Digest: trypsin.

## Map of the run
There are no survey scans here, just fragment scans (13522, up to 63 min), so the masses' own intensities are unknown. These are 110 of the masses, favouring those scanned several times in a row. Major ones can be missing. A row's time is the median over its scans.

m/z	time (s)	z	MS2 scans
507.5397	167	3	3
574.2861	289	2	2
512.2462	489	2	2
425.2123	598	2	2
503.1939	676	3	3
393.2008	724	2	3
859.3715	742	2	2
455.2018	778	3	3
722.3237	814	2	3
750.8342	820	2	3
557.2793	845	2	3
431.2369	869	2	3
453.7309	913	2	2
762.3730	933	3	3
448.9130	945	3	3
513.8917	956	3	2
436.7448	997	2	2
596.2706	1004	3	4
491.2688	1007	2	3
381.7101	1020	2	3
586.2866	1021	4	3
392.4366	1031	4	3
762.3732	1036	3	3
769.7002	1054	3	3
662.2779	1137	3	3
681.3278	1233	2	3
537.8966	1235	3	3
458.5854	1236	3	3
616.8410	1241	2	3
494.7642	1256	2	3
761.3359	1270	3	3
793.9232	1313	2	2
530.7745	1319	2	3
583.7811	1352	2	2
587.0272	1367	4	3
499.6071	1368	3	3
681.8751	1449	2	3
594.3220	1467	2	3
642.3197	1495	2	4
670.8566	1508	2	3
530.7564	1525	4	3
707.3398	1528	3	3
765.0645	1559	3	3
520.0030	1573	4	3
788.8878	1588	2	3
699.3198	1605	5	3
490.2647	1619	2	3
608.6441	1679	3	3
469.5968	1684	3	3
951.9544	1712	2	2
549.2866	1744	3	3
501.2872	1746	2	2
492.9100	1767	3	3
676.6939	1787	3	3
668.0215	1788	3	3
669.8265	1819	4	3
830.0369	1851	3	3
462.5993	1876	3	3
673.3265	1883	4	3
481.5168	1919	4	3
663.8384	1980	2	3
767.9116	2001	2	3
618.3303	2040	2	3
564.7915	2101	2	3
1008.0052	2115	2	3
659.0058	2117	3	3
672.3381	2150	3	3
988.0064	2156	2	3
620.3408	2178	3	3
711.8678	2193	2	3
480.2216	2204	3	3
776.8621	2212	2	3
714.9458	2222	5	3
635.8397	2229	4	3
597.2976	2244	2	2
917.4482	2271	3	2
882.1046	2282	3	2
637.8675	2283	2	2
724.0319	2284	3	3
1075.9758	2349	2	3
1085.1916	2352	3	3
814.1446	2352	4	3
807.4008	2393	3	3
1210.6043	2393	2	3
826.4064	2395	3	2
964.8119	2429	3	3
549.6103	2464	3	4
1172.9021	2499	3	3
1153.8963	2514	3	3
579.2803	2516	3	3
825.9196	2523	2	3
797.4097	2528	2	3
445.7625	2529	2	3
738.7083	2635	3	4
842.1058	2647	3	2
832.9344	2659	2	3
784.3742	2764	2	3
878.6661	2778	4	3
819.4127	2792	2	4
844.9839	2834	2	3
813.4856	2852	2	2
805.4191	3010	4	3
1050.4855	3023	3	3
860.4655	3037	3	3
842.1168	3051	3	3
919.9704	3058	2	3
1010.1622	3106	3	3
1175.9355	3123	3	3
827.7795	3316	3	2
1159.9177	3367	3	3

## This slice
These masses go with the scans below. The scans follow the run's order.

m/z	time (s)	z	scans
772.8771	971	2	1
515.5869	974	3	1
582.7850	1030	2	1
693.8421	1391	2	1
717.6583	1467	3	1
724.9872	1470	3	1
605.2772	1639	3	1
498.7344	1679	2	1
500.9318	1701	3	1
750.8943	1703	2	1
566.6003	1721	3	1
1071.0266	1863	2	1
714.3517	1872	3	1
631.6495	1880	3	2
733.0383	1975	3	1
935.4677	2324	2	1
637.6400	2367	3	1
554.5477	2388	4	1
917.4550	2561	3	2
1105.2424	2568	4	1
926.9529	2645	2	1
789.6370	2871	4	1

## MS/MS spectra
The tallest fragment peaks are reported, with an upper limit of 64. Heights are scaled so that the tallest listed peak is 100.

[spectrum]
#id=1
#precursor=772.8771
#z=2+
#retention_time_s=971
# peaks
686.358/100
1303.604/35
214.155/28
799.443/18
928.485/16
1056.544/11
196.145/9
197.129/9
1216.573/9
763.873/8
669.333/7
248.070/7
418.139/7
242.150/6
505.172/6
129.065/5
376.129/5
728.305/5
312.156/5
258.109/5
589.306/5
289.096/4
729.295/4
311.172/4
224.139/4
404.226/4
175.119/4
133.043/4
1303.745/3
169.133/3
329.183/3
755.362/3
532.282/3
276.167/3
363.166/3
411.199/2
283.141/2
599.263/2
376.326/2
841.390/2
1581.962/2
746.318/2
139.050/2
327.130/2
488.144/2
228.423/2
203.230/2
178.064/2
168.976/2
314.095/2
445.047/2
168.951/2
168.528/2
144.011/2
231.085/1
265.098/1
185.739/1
Annotation:
- 175.119: y1 +R
- 276.167: y2 +T
- 404.226: y3 +Q
- 532.282: y4 +Q
- 589.306: y5 +G
- 686.358: y6 +P
- 799.443: y7 +I
- 928.485: y8 +E
- 1056.544: y9 +Q
- 1216.573: y10 +C[Carbamidomethyl]
- 1303.604: y11 +S
- 242.150: b2 +QI
- 329.183: b3 +S
- 746.318: b6 +C[Carbamidomethyl]QE
- 669.333: y6-NH3
- 224.139: b2-H2O
- 311.172: b3-H2O
- 312.156: b3-NH3
- 599.263: b5-H2O
- 728.305: b6-H2O
- 841.390: b7-H2O
- 214.155: a2
- 763.873: p-H2O++
- 248.070: int(SC[Carbamidomethyl])
- 258.109: int(QE)
- 283.141: int(PGQ)
- 289.096: int(C[Carbamidomethyl]Q)
- 376.129: int(SC[Carbamidomethyl]Q)
- 411.199: int(PGQQ)
- 418.139: int(C[Carbamidomethyl]QE)
- 505.172: int(SC[Carbamidomethyl]QE)
- 133.043: Imm-C(cam)
Plausible peptides:
* QISC[Carbamidomethyl]QEIPGQQTR: high, 99%

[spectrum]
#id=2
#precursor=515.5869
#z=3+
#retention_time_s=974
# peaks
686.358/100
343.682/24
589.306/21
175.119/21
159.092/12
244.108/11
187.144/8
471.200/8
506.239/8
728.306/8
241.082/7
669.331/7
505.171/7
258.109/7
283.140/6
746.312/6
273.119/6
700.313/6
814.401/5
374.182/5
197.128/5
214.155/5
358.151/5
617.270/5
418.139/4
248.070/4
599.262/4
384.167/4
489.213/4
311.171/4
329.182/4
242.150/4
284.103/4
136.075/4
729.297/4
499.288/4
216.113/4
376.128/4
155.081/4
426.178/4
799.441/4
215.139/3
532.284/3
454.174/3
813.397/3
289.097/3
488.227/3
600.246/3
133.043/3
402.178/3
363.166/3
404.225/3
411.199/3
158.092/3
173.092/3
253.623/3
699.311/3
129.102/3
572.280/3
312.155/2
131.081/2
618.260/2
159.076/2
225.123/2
The same neutral mass as scan 1, at another charge and at about the same time. The peaks in common include that scan's b3, b6, y1, y3, y4, y5, y6 and y7.
Annotation:
- 175.119: y1 +R
- 404.225: y3 +QT
- 532.284: y4 +Q
- 589.306: y5 +G
- 686.358: y6 +P
- 343.682: y6++
- 799.441: y7 +I
- 242.150: b2 +QI
- 329.182: b3 +S
- 489.213: b4 +C[Carbamidomethyl]
- 617.270: b5 +Q
- 746.312: b6 +E
- 158.092: y1-NH3
- 572.280: y5-NH3
- 669.331: y6-NH3
- 225.123: b2-NH3
- 311.171: b3-H2O
- 312.155: b3-NH3
- 471.200: b4-H2O
- 599.262: b5-H2O
- 600.246: b5-NH3
- 728.306: b6-H2O
- 214.155: a2
- 155.081: int(PG)
- 248.070: int(SC[Carbamidomethyl])
- 258.109: int(QE)
- 283.140: int(PGQ)
- 289.097: int(C[Carbamidomethyl]Q)
- 376.128: int(SC[Carbamidomethyl]Q)
- 411.199: int(PGQQ)
- 418.139: int(C[Carbamidomethyl]QE)
- 505.171: int(SC[Carbamidomethyl]QE)
- 133.043: Imm-C(cam)
Plausible peptides:
* QISC[Carbamidomethyl]QEIPGQQTR: high, 99%

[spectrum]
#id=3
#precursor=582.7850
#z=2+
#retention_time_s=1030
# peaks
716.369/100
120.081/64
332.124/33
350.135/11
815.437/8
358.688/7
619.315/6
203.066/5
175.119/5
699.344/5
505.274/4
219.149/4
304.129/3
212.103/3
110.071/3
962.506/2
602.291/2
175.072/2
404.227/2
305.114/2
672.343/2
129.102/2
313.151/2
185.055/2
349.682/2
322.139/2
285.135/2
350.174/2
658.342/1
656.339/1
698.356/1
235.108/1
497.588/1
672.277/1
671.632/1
Annotation:
- 175.119: y1 +R
- 404.227: y4 +GTA
- 505.274: y5 +T
- 619.315: y6 +N
- 716.369: y7 +P
- 358.688: y7++
- 815.437: y8 +V
- 962.506: y9 +F
- 203.066: b2 +DS
- 350.135: b3 +F
- 602.291: y6-NH3
- 698.356: y7-H2O
- 699.344: y7-NH3
- 349.682: y7-H2O++
- 350.174: y7-NH3++
- 185.055: b2-H2O
- 332.124: b3-H2O
- 175.072: a2
- 322.139: a3
- 212.103: int(PN)
- 235.108: int(SF)
- 313.151: int(PNT)
- 120.081: Imm-F
Plausible peptides:
* DSFVPNTGTAR: high, 99%

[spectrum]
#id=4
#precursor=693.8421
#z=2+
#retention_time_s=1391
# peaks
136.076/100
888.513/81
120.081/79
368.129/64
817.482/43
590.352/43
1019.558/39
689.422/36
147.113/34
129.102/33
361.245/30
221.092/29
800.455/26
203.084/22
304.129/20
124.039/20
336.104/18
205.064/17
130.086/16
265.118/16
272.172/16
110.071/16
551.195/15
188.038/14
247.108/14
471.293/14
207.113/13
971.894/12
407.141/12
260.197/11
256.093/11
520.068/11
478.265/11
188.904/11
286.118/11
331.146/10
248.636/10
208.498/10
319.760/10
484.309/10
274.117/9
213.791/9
Annotation:
- 147.113: y1 +K
- 260.197: y2 +L
- 361.245: y3 +T
- 590.352: y5 +TQ
- 689.422: y6 +V
- 817.482: y7 +Q
- 888.513: y8 +A
- 1019.558: y9 +M
- 221.092: b2 +YG
- 368.129: b3 +M[Oxidation]
- 129.102: y1-H2O
- 130.086: y1-NH3
- 471.293: y4-H2O
- 800.455: y7-NH3
- 203.084: b2-H2O
- 304.129: b3-CH4SO
- 205.064: int(GM[Oxidation])
- 331.146: int(MAQ)
- 336.104: int(GM[Oxidation]M)
- 407.141: int(GM[Oxidation]MA)
- 136.076: Imm-Y
Plausible peptides:
* YGM[Oxidation]MAQVTQTLK: high, 99%

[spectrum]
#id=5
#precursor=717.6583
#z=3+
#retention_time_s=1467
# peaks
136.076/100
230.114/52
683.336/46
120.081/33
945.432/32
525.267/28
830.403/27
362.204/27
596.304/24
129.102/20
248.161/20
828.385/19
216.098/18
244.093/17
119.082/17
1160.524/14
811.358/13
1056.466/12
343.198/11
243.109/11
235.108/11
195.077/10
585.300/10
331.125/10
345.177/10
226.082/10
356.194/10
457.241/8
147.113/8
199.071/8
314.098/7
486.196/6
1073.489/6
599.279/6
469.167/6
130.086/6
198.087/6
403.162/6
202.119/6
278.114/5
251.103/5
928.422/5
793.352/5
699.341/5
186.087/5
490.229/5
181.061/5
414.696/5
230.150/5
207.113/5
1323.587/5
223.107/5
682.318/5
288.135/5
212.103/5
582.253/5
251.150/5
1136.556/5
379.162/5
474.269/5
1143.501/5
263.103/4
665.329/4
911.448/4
Annotation:
- 147.113: y1 +K
- 248.161: y2 +T
- 362.204: y3 +N
- 525.267: y4 +Y
- 596.304: y5 +A
- 683.336: y6 +S
- 830.403: y7 +F
- 945.432: y8 +D
- 1073.489: y9 +Q
- 1160.524: y10 +S
- 1323.587: y11 +Y
- 230.114: b2 +TQ
- 343.198: b3 +L
- 457.241: b4 +N
- 585.300: b5 +Q
- 699.341: b6 +N
- 828.385: b7 +E
- 129.102: y1-H2O
- 130.086: y1-NH3
- 230.150: y2-H2O
- 345.177: y3-NH3
- 665.329: y6-H2O
- 1056.466: y9-NH3
- 1143.501: y10-NH3
- 212.103: b2-H2O
- 682.318: b6-NH3
- 811.358: b7-NH3
- 202.119: a2
- 198.087: int(SQ-H2O)
- 207.113: int(FS-CO)
- 216.098: int(SQ)
- 223.107: int(YS-CO)
- 226.082: int(NE-H2O)
- 235.108: int(FS)
- 243.109: int(NQ)
- 244.093: int(NE)
- 251.103: int(YS)
- 263.103: int(DF)
- 278.114: int(YN)
- 331.125: int(SQD)
- 356.194: int(QLN)
- 379.162: int(YSQ)
- 486.196: int(NQNE)
- 120.081: Imm-F
- 136.076: Imm-Y
Plausible peptides:
* TQLNQNEYSQDFSAYNTK: high, 99%

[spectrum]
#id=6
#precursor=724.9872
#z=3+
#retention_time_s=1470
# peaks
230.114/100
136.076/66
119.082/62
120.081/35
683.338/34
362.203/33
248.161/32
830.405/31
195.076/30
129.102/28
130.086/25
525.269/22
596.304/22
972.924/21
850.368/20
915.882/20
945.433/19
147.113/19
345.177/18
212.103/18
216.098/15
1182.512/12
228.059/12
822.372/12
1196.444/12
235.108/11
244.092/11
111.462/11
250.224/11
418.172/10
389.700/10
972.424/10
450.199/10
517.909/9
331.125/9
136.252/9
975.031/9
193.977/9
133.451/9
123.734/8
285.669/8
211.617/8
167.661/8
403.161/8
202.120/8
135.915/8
Relative to scan 5, the neutral mass is about 21.99 Da heavier. Recurring here: that scan's y1, y2, y3, y4, y5, y6, y7 and y8. Shifted by that mass: that scan's b7 to 850.368.
Annotation:
- 147.113: y1 +K
- 248.161: y2 +T
- 362.203: y3 +N
- 525.269: y4 +Y
- 596.304: y5 +A
- 683.338: y6 +S
- 830.405: y7 +F
- 945.433: y8 +D
- 915.882: y15++
- 972.424: y16++ +L
- 230.114: b2 +TQ
- 850.368: b7
- 129.102: y1-H2O
- 130.086: y1-NH3
- 345.177: y3-NH3
- 212.103: b2-H2O
- 202.120: a2
- 822.372: a7
- 216.098: int(SQ)
- 235.108: int(FS)
- 244.092: int(QD)
- 331.125: int(SQD)
- 450.199: int(AYNT)
- 120.081: Imm-F
- 136.076: Imm-Y
- 972.924: y16++ iso1
Plausible peptides:
* TQLNQNEYSQDFSAYNTK plus a sodium ion in place of a proton (+21.982 Da), site not determined: fairly high, 90%

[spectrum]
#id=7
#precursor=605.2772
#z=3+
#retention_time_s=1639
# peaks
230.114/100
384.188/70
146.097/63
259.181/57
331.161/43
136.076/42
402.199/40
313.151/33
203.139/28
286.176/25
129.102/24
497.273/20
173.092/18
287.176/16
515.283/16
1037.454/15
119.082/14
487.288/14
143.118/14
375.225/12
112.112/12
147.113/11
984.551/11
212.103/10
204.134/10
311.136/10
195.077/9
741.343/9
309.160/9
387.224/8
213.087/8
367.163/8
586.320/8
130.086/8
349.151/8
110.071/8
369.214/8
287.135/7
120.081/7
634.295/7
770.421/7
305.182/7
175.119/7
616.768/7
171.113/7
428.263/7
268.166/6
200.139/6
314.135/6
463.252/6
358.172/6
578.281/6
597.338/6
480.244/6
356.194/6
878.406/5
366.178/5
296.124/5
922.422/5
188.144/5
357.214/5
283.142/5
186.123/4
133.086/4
Annotation: no ion series assigned
Plausible peptides: unknown

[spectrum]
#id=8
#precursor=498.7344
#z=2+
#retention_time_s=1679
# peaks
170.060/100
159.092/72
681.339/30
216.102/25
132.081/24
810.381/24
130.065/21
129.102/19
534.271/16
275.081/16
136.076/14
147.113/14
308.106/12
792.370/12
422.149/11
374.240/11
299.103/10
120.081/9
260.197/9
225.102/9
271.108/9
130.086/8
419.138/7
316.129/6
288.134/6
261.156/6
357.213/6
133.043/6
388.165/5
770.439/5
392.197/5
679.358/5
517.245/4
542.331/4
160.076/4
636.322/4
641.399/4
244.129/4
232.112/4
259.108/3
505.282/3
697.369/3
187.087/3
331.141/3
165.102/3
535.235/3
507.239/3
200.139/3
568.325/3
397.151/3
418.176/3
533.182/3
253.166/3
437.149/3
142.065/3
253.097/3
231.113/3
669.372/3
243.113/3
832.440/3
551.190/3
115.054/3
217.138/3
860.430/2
Annotation:
- 147.113: y1 +K
- 260.197: y2 +L
- 374.240: y3 +N
- 534.271: y4 +C[Carbamidomethyl]
- 681.339: y5 +F
- 810.381: y6 +E
- 316.129: b2 +WE
- 129.102: y1-H2O
- 130.086: y1-NH3
- 357.213: y3-NH3
- 517.245: y4-NH3
- 792.370: y6-H2O
- 288.134: a2
- 388.165: int(C[Carbamidomethyl]NL)
- 419.138: int(EFC[Carbamidomethyl]-H2O)
- 422.149: int(FC[Carbamidomethyl]N)
- 437.149: int(EFC[Carbamidomethyl])
- 535.235: int(FC[Carbamidomethyl]NL)
- 551.190: int(EFC[Carbamidomethyl]N)
- 120.081: Imm-F
- 133.043: Imm-C(cam)
- 159.092: Imm-W
Plausible peptides:
* WEFC[Carbamidomethyl]NLK: high, 99%
Probable co-eluting peptide: IRYYTYMIMNK (3+), giving y2 261.156, y3 392.197, y4 505.282, y5 636.322, b5 697.369, b6 860.430

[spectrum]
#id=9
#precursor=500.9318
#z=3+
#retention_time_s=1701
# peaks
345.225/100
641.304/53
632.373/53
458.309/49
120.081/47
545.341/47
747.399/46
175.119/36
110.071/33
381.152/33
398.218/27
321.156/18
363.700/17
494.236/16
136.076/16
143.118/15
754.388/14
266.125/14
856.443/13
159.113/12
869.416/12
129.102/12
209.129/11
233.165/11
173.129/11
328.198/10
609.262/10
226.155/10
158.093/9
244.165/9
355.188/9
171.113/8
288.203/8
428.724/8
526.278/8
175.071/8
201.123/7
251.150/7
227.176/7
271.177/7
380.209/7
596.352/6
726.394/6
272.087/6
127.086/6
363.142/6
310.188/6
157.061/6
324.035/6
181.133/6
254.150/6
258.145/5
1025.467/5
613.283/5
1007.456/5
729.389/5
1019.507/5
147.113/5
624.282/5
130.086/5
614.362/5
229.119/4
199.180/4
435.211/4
Annotation:
- 175.119: y1 +R
- 288.203: y2 +I
- 345.225: y3 +G
- 458.309: y4 +L
- 545.341: y5 +S
- 632.373: y6 +S
- 747.399: y7 +D
- 398.218: b3 +FLH
- 526.278: b4 +Q
- 641.304: b5 +D
- 321.156: b5++
- 754.388: b6 +I
- 869.416: b7 +D
- 435.211: b7++
- 158.093: y1-NH3
- 271.177: y2-NH3
- 328.198: y3-NH3
- 614.362: y6-H2O
- 729.389: y7-H2O
- 380.209: b3-H2O
- 624.282: b5-NH3
- 1025.467: b9-H2O
- 233.165: a2
- 726.394: a6
- 143.118: int(LG-CO)
- 157.061: int(SS-H2O)
- 171.113: int(LG)
- 173.129: int(SL-CO)
- 175.071: int(SS)
- 201.123: int(SL)
- 229.119: int(DI)
- 251.150: int(LH)
- 258.145: int(SLG)
- 266.125: int(HQ)
- 381.152: int(HQD)
- 494.236: int(LHQD)
- 110.071: Imm-H
- 120.081: Imm-F
Plausible peptides:
* FLHQDIDSSLGIR: high, 99%

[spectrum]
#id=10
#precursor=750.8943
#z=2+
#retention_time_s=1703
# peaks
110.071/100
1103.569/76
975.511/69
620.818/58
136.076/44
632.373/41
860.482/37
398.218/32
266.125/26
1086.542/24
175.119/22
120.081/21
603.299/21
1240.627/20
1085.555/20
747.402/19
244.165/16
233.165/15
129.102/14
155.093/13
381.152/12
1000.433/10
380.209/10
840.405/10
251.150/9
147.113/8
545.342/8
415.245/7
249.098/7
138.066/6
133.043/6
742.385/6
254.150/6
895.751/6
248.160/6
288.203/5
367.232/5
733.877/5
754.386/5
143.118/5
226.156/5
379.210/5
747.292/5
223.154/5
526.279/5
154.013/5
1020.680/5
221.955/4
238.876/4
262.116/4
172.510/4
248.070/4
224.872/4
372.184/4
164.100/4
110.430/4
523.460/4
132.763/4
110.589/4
Same neutral mass as scan 9, in a different charge state and at about the same time. The peaks in common include scan 9's b3, b4, b6, y1, y2, y5, y6 and y7.
Annotation:
- 175.119: y1 +R
- 288.203: y2 +I
- 545.342: y5 +SLG
- 632.373: y6 +S
- 747.402: y7 +D
- 860.482: y8 +I
- 975.511: y9 +D
- 1103.569: y10 +Q
- 1240.627: y11 +H
- 620.818: y11++
- 398.218: b3 +FLH
- 526.279: b4 +Q
- 754.386: b6 +DI
- 1085.555: y10-H2O
- 1086.542: y10-NH3
- 380.209: b3-H2O
- 233.165: a2
- 742.385: p-NH3++
- 223.154: int(LH-CO)
- 251.150: int(LH)
- 266.125: int(HQ)
- 379.210: int(LHQ)
- 381.152: int(HQD)
- 110.071: Imm-H
- 120.081: Imm-F
Plausible peptides:
* FLHQDIDSSLGIR: high, 99%

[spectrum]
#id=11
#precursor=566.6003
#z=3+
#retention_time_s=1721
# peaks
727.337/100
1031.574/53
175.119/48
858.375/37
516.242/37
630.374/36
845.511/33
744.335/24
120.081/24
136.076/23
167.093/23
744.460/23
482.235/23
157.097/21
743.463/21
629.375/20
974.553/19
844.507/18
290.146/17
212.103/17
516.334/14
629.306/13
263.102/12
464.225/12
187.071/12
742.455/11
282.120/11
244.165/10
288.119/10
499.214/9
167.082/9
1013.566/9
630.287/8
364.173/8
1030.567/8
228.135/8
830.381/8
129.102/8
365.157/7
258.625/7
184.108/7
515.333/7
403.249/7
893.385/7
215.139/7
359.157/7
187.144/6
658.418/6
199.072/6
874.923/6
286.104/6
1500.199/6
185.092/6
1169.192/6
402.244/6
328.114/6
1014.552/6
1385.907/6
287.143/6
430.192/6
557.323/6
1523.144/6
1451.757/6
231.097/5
Annotation:
- 175.119: y1 +R
- 290.146: y2 +D
- 516.242: y4 +PE
- 258.625: y4++
- 630.287: y5 +N
- 727.337: y6 +P
- 364.173: y6++
- 282.120: b2 +H[Carbamidomethyl]S
- 482.235: b4 +TV
- 629.306: b5 +F
- 744.335: b6 +D
- 858.375: b7 +N
- 499.214: y4-NH3
- 365.157: b3-H2O
- 464.225: b4-H2O
- 167.093: a1
- 830.381: a7
- 184.108: int(PN-CO)
- 212.103: int(PN)
- 228.135: int(NL)
- 263.102: int(FD)
- 120.081: Imm-F
Plausible peptides:
* H[Carbamidomethyl]STVFDNLPNPEDR: very low, 35%
* [Carbamidomethyl]-HSTVFDNLPNPEDR: very low, 35%
* none of these: very low, 30%

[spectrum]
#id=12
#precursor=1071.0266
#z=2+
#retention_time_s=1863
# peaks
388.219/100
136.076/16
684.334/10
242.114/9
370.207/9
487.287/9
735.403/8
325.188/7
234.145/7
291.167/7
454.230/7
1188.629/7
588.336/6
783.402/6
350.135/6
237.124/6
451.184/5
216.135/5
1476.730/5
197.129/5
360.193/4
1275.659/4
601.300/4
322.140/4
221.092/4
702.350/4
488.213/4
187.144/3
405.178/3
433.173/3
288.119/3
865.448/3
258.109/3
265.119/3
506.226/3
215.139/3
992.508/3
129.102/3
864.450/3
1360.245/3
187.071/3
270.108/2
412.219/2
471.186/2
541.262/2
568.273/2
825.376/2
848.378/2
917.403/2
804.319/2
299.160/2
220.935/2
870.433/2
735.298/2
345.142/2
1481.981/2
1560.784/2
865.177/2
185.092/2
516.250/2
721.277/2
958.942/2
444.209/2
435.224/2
Annotation:
- 234.145: y2 +SK
- 291.167: y3 +G
- 388.219: y4 +P
- 487.287: y5 +V
- 588.336: y6 +T
- 735.403: y7 +F
- 864.450: y8 +E
- 992.508: y9 +Q
- 1188.629: y11 +PV
- 1275.659: y12 +S
- 1476.730: y15 +GGS
- 215.139: b2 +IT
- 435.224: b4 +YG
- 129.102: y1-H2O
- 216.135: y2-H2O
- 370.207: y4-H2O
- 197.129: b2-H2O
- 360.193: b3-H2O
- 848.378: b9-H2O
- 187.144: a2
- 185.092: int(SP)
- 187.071: int(GE)
- 221.092: int(YG)
- 237.124: int(TY-CO)
- 242.114: int(PGS)
- 258.109: int(QE)
- 265.119: int(TY)
- 270.108: int(GET-H2O)
- 288.119: int(GET)
- 322.140: int(TYG)
- 325.188: int(PVQ)
- 345.142: int(GETG)
- 350.135: int(YGE)
- 405.178: int(QEF)
- 412.219: int(SPVQ)
- 451.184: int(TYGE)
- 454.230: int(PVQE)
- 506.226: int(QEFT)
- 601.300: int(PVQEF)
- 702.350: int(PVQEFT)
- 136.076: Imm-Y
Plausible peptides:
* ITYGETGGSSPVQEFTVPGSK: high, 99%

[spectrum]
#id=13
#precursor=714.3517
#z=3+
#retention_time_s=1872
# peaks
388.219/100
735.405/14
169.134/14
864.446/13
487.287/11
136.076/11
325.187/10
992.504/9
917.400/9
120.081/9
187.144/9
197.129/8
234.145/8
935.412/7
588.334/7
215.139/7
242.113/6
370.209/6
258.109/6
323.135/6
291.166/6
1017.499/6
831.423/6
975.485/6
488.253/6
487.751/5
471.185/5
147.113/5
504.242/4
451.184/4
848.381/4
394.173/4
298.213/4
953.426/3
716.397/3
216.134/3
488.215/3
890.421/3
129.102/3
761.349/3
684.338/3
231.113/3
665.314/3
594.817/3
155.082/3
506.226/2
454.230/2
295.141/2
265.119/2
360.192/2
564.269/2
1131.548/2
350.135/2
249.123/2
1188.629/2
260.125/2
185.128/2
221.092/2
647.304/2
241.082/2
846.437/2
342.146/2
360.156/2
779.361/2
Same neutral mass as scan 12, in a different charge state and at about the same time. Shared peaks include that scan's y3, y4, y5, y6, y7, y8, y9 and y11.
Annotation:
- 147.113: y1 +K
- 234.145: y2 +S
- 291.166: y3 +G
- 388.219: y4 +P
- 487.287: y5 +V
- 588.334: y6 +T
- 735.405: y7 +F
- 864.446: y8 +E
- 992.504: y9 +Q
- 1188.629: y11 +PV
- 594.817: y11++
- 215.139: b2 +IT
- 564.269: b5 +YGE
- 665.314: b6 +T
- 779.361: b8 +GG
- 953.426: b10 +SS
- 129.102: y1-H2O
- 216.134: y2-H2O
- 370.209: y4-H2O
- 846.437: y8-H2O
- 975.485: y9-NH3
- 487.751: y9-H2O++
- 197.129: b2-H2O
- 360.192: b3-H2O
- 647.304: b6-H2O
- 761.349: b8-H2O
- 848.381: b9-H2O
- 935.412: b10-H2O
- 187.144: a2
- 155.082: int(PG)
- 221.092: int(YG)
- 231.113: int(FT-H2O)
- 242.113: int(PGS)
- 249.123: int(FT)
- 258.109: int(QE)
- 265.119: int(TY)
- 325.187: int(PVQ)
- 350.135: int(YGE)
- 451.184: int(TYGE)
- 454.230: int(PVQE)
- 504.242: int(VQEF)
- 506.226: int(QEFT)
- 120.081: Imm-F
- 136.076: Imm-Y
- 488.253: y9-H2O++ iso1
Plausible peptides:
* ITYGETGGSSPVQEFTVPGSK: high, 99%

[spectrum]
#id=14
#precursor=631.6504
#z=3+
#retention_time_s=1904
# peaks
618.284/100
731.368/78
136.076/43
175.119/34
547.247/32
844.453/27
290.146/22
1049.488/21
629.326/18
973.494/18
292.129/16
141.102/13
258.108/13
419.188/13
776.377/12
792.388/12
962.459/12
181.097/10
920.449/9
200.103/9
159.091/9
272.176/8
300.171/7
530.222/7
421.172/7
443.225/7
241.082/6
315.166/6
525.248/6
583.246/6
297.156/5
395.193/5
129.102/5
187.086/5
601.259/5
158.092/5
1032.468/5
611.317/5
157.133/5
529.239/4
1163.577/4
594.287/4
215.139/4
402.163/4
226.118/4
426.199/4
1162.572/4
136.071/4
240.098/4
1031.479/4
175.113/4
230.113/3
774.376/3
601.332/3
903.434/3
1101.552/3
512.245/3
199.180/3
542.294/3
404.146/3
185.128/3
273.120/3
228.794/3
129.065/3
Annotation:
- 175.119: y1 +R
- 290.146: y2 +D
- 419.188: y3 +E
- 547.247: y4 +Q
- 618.284: y5 +A
- 731.368: y6 +L
- 844.453: y7 +L
- 973.494: y8 +E
- 1101.552: y9 +Q
- 315.166: b3 +DKA
- 443.225: b4 +Q
- 629.326: b6 +SV
- 792.388: b7 +Y
- 920.449: b8 +Q
- 1049.488: b9 +E
- 525.248: b9++
- 1162.572: b10 +L
- 158.092: y1-NH3
- 273.120: y2-NH3
- 402.163: y3-NH3
- 529.239: y4-H2O
- 530.222: y4-NH3
- 601.259: y5-NH3
- 226.118: b2-H2O
- 297.156: b3-H2O
- 426.199: b4-NH3
- 512.245: b5-H2O
- 611.317: b6-H2O
- 774.376: b7-H2O
- 1031.479: b9-H2O
- 1032.468: b9-NH3
- 601.332: a6
- 157.133: int(LA-CO)
- 185.128: int(LA)
- 200.103: int(AQ)
- 230.113: int(QE-CO)
- 240.098: int(QE-H2O)
- 258.108: int(QE)
- 292.129: int(YQ)
- 421.172: int(YQE)
- 136.076: Imm-Y
- 1163.577: b10 iso1
Plausible peptides:
* DKAQSVYQELLAQEDR: high, 98%

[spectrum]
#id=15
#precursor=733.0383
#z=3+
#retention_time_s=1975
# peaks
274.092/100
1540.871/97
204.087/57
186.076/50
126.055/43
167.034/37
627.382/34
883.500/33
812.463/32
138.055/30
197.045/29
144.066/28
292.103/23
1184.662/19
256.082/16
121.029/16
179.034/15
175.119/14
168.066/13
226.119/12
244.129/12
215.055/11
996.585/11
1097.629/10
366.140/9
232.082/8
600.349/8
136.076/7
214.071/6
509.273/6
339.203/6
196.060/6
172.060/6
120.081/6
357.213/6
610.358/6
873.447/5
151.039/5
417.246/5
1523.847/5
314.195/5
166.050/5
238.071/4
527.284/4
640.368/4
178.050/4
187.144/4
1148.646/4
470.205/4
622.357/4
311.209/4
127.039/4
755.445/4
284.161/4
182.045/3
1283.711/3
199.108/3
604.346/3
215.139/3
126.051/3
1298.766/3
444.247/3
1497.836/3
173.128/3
Annotation:
- 175.119: y1 +R
- 417.246: y3 +LE
- 627.382: y5 +PL
- 314.195: y5++
- 755.445: y6 +Q
- 812.463: y7 +G
- 883.500: y8 +A
- 996.585: y9 +L
- 1097.629: y10 +T
- 1184.662: y11 +S
- 244.129: b3 +AAT
- 357.213: b4 +L
- 444.247: b5 +S
- 610.358: y5-NH3
- 226.119: b3-H2O
- 339.203: b4-H2O
- 527.284: b6-H2O
- 640.368: b7-H2O
- 138.055: HexNAc fragment
- 144.066: HexNAc fragment
- 168.066: HexNAc-2H2O
- 186.076: HexNAc-H2O
- 204.087: HexNAc
- 274.092: NeuAc-H2O
- 292.103: NeuAc
- 366.140: HexHexNAc
- 1540.871: Y0
- 187.144: int(TL-CO)
- 215.139: int(TL)
Plausible peptides:
* AATLSTLAGQPLLER with O-linked sugar of composition HexNAc1Hex1NeuAc1 (+656.228 Da) (unlocalised): fairly high, 90%

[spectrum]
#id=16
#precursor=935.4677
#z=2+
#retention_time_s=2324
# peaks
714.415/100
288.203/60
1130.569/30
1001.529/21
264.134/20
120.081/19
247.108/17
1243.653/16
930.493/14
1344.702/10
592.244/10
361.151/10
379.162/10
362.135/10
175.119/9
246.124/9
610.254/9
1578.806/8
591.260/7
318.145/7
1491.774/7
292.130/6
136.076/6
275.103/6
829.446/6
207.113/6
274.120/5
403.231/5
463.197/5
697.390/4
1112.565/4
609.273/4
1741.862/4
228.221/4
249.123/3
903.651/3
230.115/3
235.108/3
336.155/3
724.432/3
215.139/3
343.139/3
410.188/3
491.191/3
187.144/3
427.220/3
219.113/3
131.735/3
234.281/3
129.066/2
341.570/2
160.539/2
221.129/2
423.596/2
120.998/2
Annotation:
- 175.119: y1 +R
- 288.203: y2 +L
- 403.231: y3 +D
- 714.415: y6 +PTI
- 829.446: y7 +D
- 930.493: y8 +T
- 1001.529: y9 +A
- 1130.569: y10 +E
- 1243.653: y11 +I
- 1344.702: y12 +T
- 1491.774: y13 +F
- 1578.806: y14 +S
- 1741.862: y15 +Y
- 292.130: b2 +QY
- 379.162: b3 +S
- 697.390: y6-NH3
- 1112.565: y10-H2O
- 274.120: b2-H2O
- 275.103: b2-NH3
- 361.151: b3-H2O
- 362.135: b3-NH3
- 609.273: b5-H2O
- 610.254: b5-NH3
- 264.134: a2
- 187.144: int(TI-CO)
- 207.113: int(SF-CO)
- 215.139: int(TI)
- 221.129: int(FT-CO)
- 235.108: int(SF)
- 249.123: int(FT)
- 318.145: int(SFT-H2O)
- 336.155: int(SFT)
- 427.220: int(DPTI)
- 120.081: Imm-F
- 136.076: Imm-Y
Plausible peptides:
* QYSFTIEATDPTIDLR: high, 99%

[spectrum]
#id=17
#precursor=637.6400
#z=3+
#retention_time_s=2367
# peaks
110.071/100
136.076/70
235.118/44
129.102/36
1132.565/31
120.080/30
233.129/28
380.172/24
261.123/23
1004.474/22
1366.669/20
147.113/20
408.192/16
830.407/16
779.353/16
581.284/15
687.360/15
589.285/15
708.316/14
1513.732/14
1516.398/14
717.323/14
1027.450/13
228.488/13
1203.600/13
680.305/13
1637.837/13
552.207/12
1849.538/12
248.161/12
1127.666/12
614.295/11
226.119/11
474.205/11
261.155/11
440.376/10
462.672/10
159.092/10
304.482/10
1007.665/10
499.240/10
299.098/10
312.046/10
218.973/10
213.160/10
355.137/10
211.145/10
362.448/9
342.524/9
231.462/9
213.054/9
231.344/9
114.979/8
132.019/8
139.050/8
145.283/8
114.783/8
Annotation:
- 147.113: y1 +K
- 261.155: y2 +N
- 1132.565: y9
- 1203.600: y10 +A
- 1366.669: y11 +Y
- 1513.732: y12 +F
- 235.118: b2 +HP
- 708.316: b5 +YFY
- 779.353: b6 +A
- 129.102: y1-H2O
- 380.172: b3-H2O
- 233.129: int(PY-CO)
- 261.123: int(PY)
- 408.192: int(PYF)
- 474.205: int(YFY)
- 110.071: Imm-H
- 120.080: Imm-F
- 136.076: Imm-Y
Plausible peptides:
* HPYFYAPELLYYANK and a sodium ion in place of a proton (+21.982 Da), position not fixed by the fragments: fairly high, 90%

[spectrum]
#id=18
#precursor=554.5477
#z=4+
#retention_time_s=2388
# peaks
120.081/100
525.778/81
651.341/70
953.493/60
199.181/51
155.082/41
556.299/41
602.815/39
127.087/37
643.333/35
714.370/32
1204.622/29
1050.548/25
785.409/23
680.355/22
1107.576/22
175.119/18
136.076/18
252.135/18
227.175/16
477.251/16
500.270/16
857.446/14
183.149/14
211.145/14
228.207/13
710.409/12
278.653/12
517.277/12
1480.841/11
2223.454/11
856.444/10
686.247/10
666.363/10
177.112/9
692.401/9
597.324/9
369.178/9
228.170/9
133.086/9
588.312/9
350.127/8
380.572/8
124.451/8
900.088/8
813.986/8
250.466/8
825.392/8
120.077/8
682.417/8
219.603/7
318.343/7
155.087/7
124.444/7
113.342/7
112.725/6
Annotation:
- 175.119: y1 +R
- 556.299: y4 +PFH
- 278.653: y4++
- 643.333: y5 +S
- 714.370: y6 +A
- 785.409: y7 +A
- 856.444: y8 +A
- 953.493: y9 +P
- 477.251: y9++
- 1050.548: y10 +P
- 525.778: y10++
- 1107.576: y11 +G
- 1204.622: y12 +P
- 602.815: y12++
- 651.341: y13++ +P
- 227.175: b2 +LL
- 500.270: b5 +N[Deamidated]GT
- 597.324: b6 +P
- 710.409: b7 +L
- 692.401: b7-H2O
- 199.181: a2
- 682.417: a7
- 127.087: int(GP-CO)
- 155.082: int(GP)
- 183.149: int(PL-CO)
- 211.145: int(PL)
- 252.135: int(GPP)
- 517.277: int(PPGPPA)
- 120.081: Imm-F
Plausible peptides:
* LLN[Deamidated]GTPLFGPPGPPAAASPFHR: fairly high, 95%

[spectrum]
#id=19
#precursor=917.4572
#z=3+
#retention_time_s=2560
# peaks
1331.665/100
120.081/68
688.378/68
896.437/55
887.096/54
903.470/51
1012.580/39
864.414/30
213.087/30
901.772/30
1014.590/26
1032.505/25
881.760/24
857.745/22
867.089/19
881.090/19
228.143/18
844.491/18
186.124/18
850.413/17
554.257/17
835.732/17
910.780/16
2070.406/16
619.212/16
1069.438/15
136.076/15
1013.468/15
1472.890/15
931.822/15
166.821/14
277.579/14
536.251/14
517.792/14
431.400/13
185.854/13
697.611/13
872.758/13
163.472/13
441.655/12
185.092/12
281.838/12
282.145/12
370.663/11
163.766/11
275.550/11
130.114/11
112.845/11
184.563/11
Annotation:
- 688.378: y6
- 903.470: y9 +GAS
- 1032.505: y10 +E
- 1331.665: y13 +PTT
- 554.257: b6
- 536.251: b6-H2O
- 1013.468: b10-NH3
- 282.145: int(SPP)
- 120.081: Imm-F
- 136.076: Imm-Y
Plausible peptides:
* APGNVDAYEIQFIPTTEGASPPFTAR picked at isotope +1: low, 60%
* none of these: low, 40%

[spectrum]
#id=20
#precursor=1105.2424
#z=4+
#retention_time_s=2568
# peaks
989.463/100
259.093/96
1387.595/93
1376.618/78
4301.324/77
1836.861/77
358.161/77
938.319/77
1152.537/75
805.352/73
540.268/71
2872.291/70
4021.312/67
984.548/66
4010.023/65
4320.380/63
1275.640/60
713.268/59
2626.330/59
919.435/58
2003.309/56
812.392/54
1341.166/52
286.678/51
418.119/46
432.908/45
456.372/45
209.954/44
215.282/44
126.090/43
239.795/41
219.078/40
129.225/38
Annotation:
- 805.352: y6
- 989.463: y8 +AI
- 1152.537: y9 +Y
- 1376.618: y11 +SH
- 1836.861: y15
- 1387.595: y23++
- 259.093: b2 +EE
- 358.161: b3 +V
- 540.268: b5-H2O
Plausible peptides:
* EEVVTVGNSVDQGLSQPTDDSC[Carbamidomethyl]FDPYTVSHYAIGEEWER picked at isotope +2: very low, 30%
* EEVVTVGN[Deamidated]SVDQGLSQPTDDSC[Carbamidomethyl]FDPYTVSHYAIGEEWER picked at isotope +1: very low, 20%
* EEVVTVGNSVDQ[Deamidated]GLSQPTDDSC[Carbamidomethyl]FDPYTVSHYAIGEEWER picked at isotope +1: very low, 5%
* none of these: low, 45%

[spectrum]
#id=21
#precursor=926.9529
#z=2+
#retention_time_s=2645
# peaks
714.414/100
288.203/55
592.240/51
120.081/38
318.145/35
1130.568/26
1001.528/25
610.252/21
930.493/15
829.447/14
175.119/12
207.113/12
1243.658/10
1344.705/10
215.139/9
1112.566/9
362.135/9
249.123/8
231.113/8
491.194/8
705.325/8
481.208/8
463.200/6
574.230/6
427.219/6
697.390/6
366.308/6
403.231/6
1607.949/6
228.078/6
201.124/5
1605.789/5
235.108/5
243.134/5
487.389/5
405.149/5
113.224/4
Relative to scan 16, this peptide measures about 17.03 Da lighter. Shared peaks include that scan's y3, y6, y7, y8, y9, y10, y11 and y12. Shifted by that mass: scan 16's b3 to 362.135.
Annotation:
- 175.119: y1 +R
- 288.203: y2 +L
- 403.231: y3 +D
- 714.414: y6 +PTI
- 829.447: y7 +D
- 930.493: y8 +T
- 1001.528: y9 +A
- 1130.568: y10 +E
- 1243.658: y11 +I
- 1344.705: y12 +T
- 362.135: b3 +[Gln->pyro-Glu]-QYS
- 610.252: b5 +FT
- 697.390: y6-NH3
- 1112.566: y10-H2O
- 491.194: b4-H2O
- 592.240: b5-H2O
- 705.325: b6-H2O
- 207.113: int(SF-CO)
- 215.139: int(TI)
- 231.113: int(FT-H2O)
- 235.108: int(SF)
- 243.134: int(IE)
- 249.123: int(FT)
- 427.219: int(DPTI)
- 120.081: Imm-F
Plausible peptides:
* [Gln->pyro-Glu]-QYSFTIEATDPTIDLR: high, 99%

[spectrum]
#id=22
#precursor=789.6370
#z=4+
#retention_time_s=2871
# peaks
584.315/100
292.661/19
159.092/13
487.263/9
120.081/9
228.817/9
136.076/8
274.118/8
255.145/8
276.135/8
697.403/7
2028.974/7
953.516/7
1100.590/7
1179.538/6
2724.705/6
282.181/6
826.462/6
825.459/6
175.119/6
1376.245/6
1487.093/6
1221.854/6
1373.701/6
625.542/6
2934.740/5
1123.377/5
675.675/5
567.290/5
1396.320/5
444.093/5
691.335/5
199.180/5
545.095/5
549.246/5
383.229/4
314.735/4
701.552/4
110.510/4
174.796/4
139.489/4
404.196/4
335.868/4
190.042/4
Annotation:
- 175.119: y1 +R
- 487.263: y5
- 584.315: y6 +P
- 292.661: y6++
- 697.403: y7 +I
- 825.459: y8 +Q
- 953.516: y9 +Q
- 1100.590: y10 +F
- 1373.701: y12 +SW
- 1179.538: b12
- 255.145: y2-NH3
- 567.290: y6-NH3
- 282.181: b3-H2O
- 383.229: b4-H2O
- 274.118: int(SW)
- 276.135: int(FQ)
- 404.196: int(FQQ)
- 549.246: int(SWFQ)
- 120.081: Imm-F
- 136.076: Imm-Y
- 159.092: Imm-W
- 826.462: y8 iso1
Plausible peptides:
* VSITC[Carbamidomethyl]SGSSSNVGLGNYVSWFQQIPGSAPR: fairly high, 90%

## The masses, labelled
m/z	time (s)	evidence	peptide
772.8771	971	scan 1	QISC[Carbamidomethyl]QEIPGQQTR
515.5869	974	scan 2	QISC[Carbamidomethyl]QEIPGQQTR
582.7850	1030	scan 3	DSFVPNTGTAR
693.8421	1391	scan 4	YGM[Oxidation]MAQVTQTLK
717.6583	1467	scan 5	TQLNQNEYSQDFSAYNTK
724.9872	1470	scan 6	TQLNQNEYSQDFSAYNTK with a sodium ion in place of a proton (+21.982 Da); the site is not settled
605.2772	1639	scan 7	unknown
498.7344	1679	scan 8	WEFC[Carbamidomethyl]NLK
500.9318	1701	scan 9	FLHQDIDSSLGIR
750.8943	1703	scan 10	FLHQDIDSSLGIR
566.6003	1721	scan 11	H[Carbamidomethyl]STVFDNLPNPEDR (only a guess)
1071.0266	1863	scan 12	ITYGETGGSSPVQEFTVPGSK
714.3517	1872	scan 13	ITYGETGGSSPVQEFTVPGSK
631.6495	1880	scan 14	DKAQSVYQELLAQEDR
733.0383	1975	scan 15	AATLSTLAGQPLLER + O-linked sugar of composition HexNAc1Hex1NeuAc1 (+656.228 Da) (site open)
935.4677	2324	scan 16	QYSFTIEATDPTIDLR
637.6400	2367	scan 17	HPYFYAPELLYYANK with a sodium ion in place of a proton (+21.982 Da) (unlocalised)
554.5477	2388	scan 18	LLN[Deamidated]GTPLFGPPGPPAAASPFHR
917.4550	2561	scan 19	APGNVDAYEIQFIPTTEGASPPFTAR picked at isotope +1 (uncertain)
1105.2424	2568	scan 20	EEVVTVGNSVDQGLSQPTDDSC[Carbamidomethyl]FDPYTVSHYAIGEEWER picked at isotope +2 (only a guess)
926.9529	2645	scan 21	[Gln->pyro-Glu]-QYSFTIEATDPTIDLR
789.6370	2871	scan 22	VSITC[Carbamidomethyl]SGSSSNVGLGNYVSWFQQIPGSAPR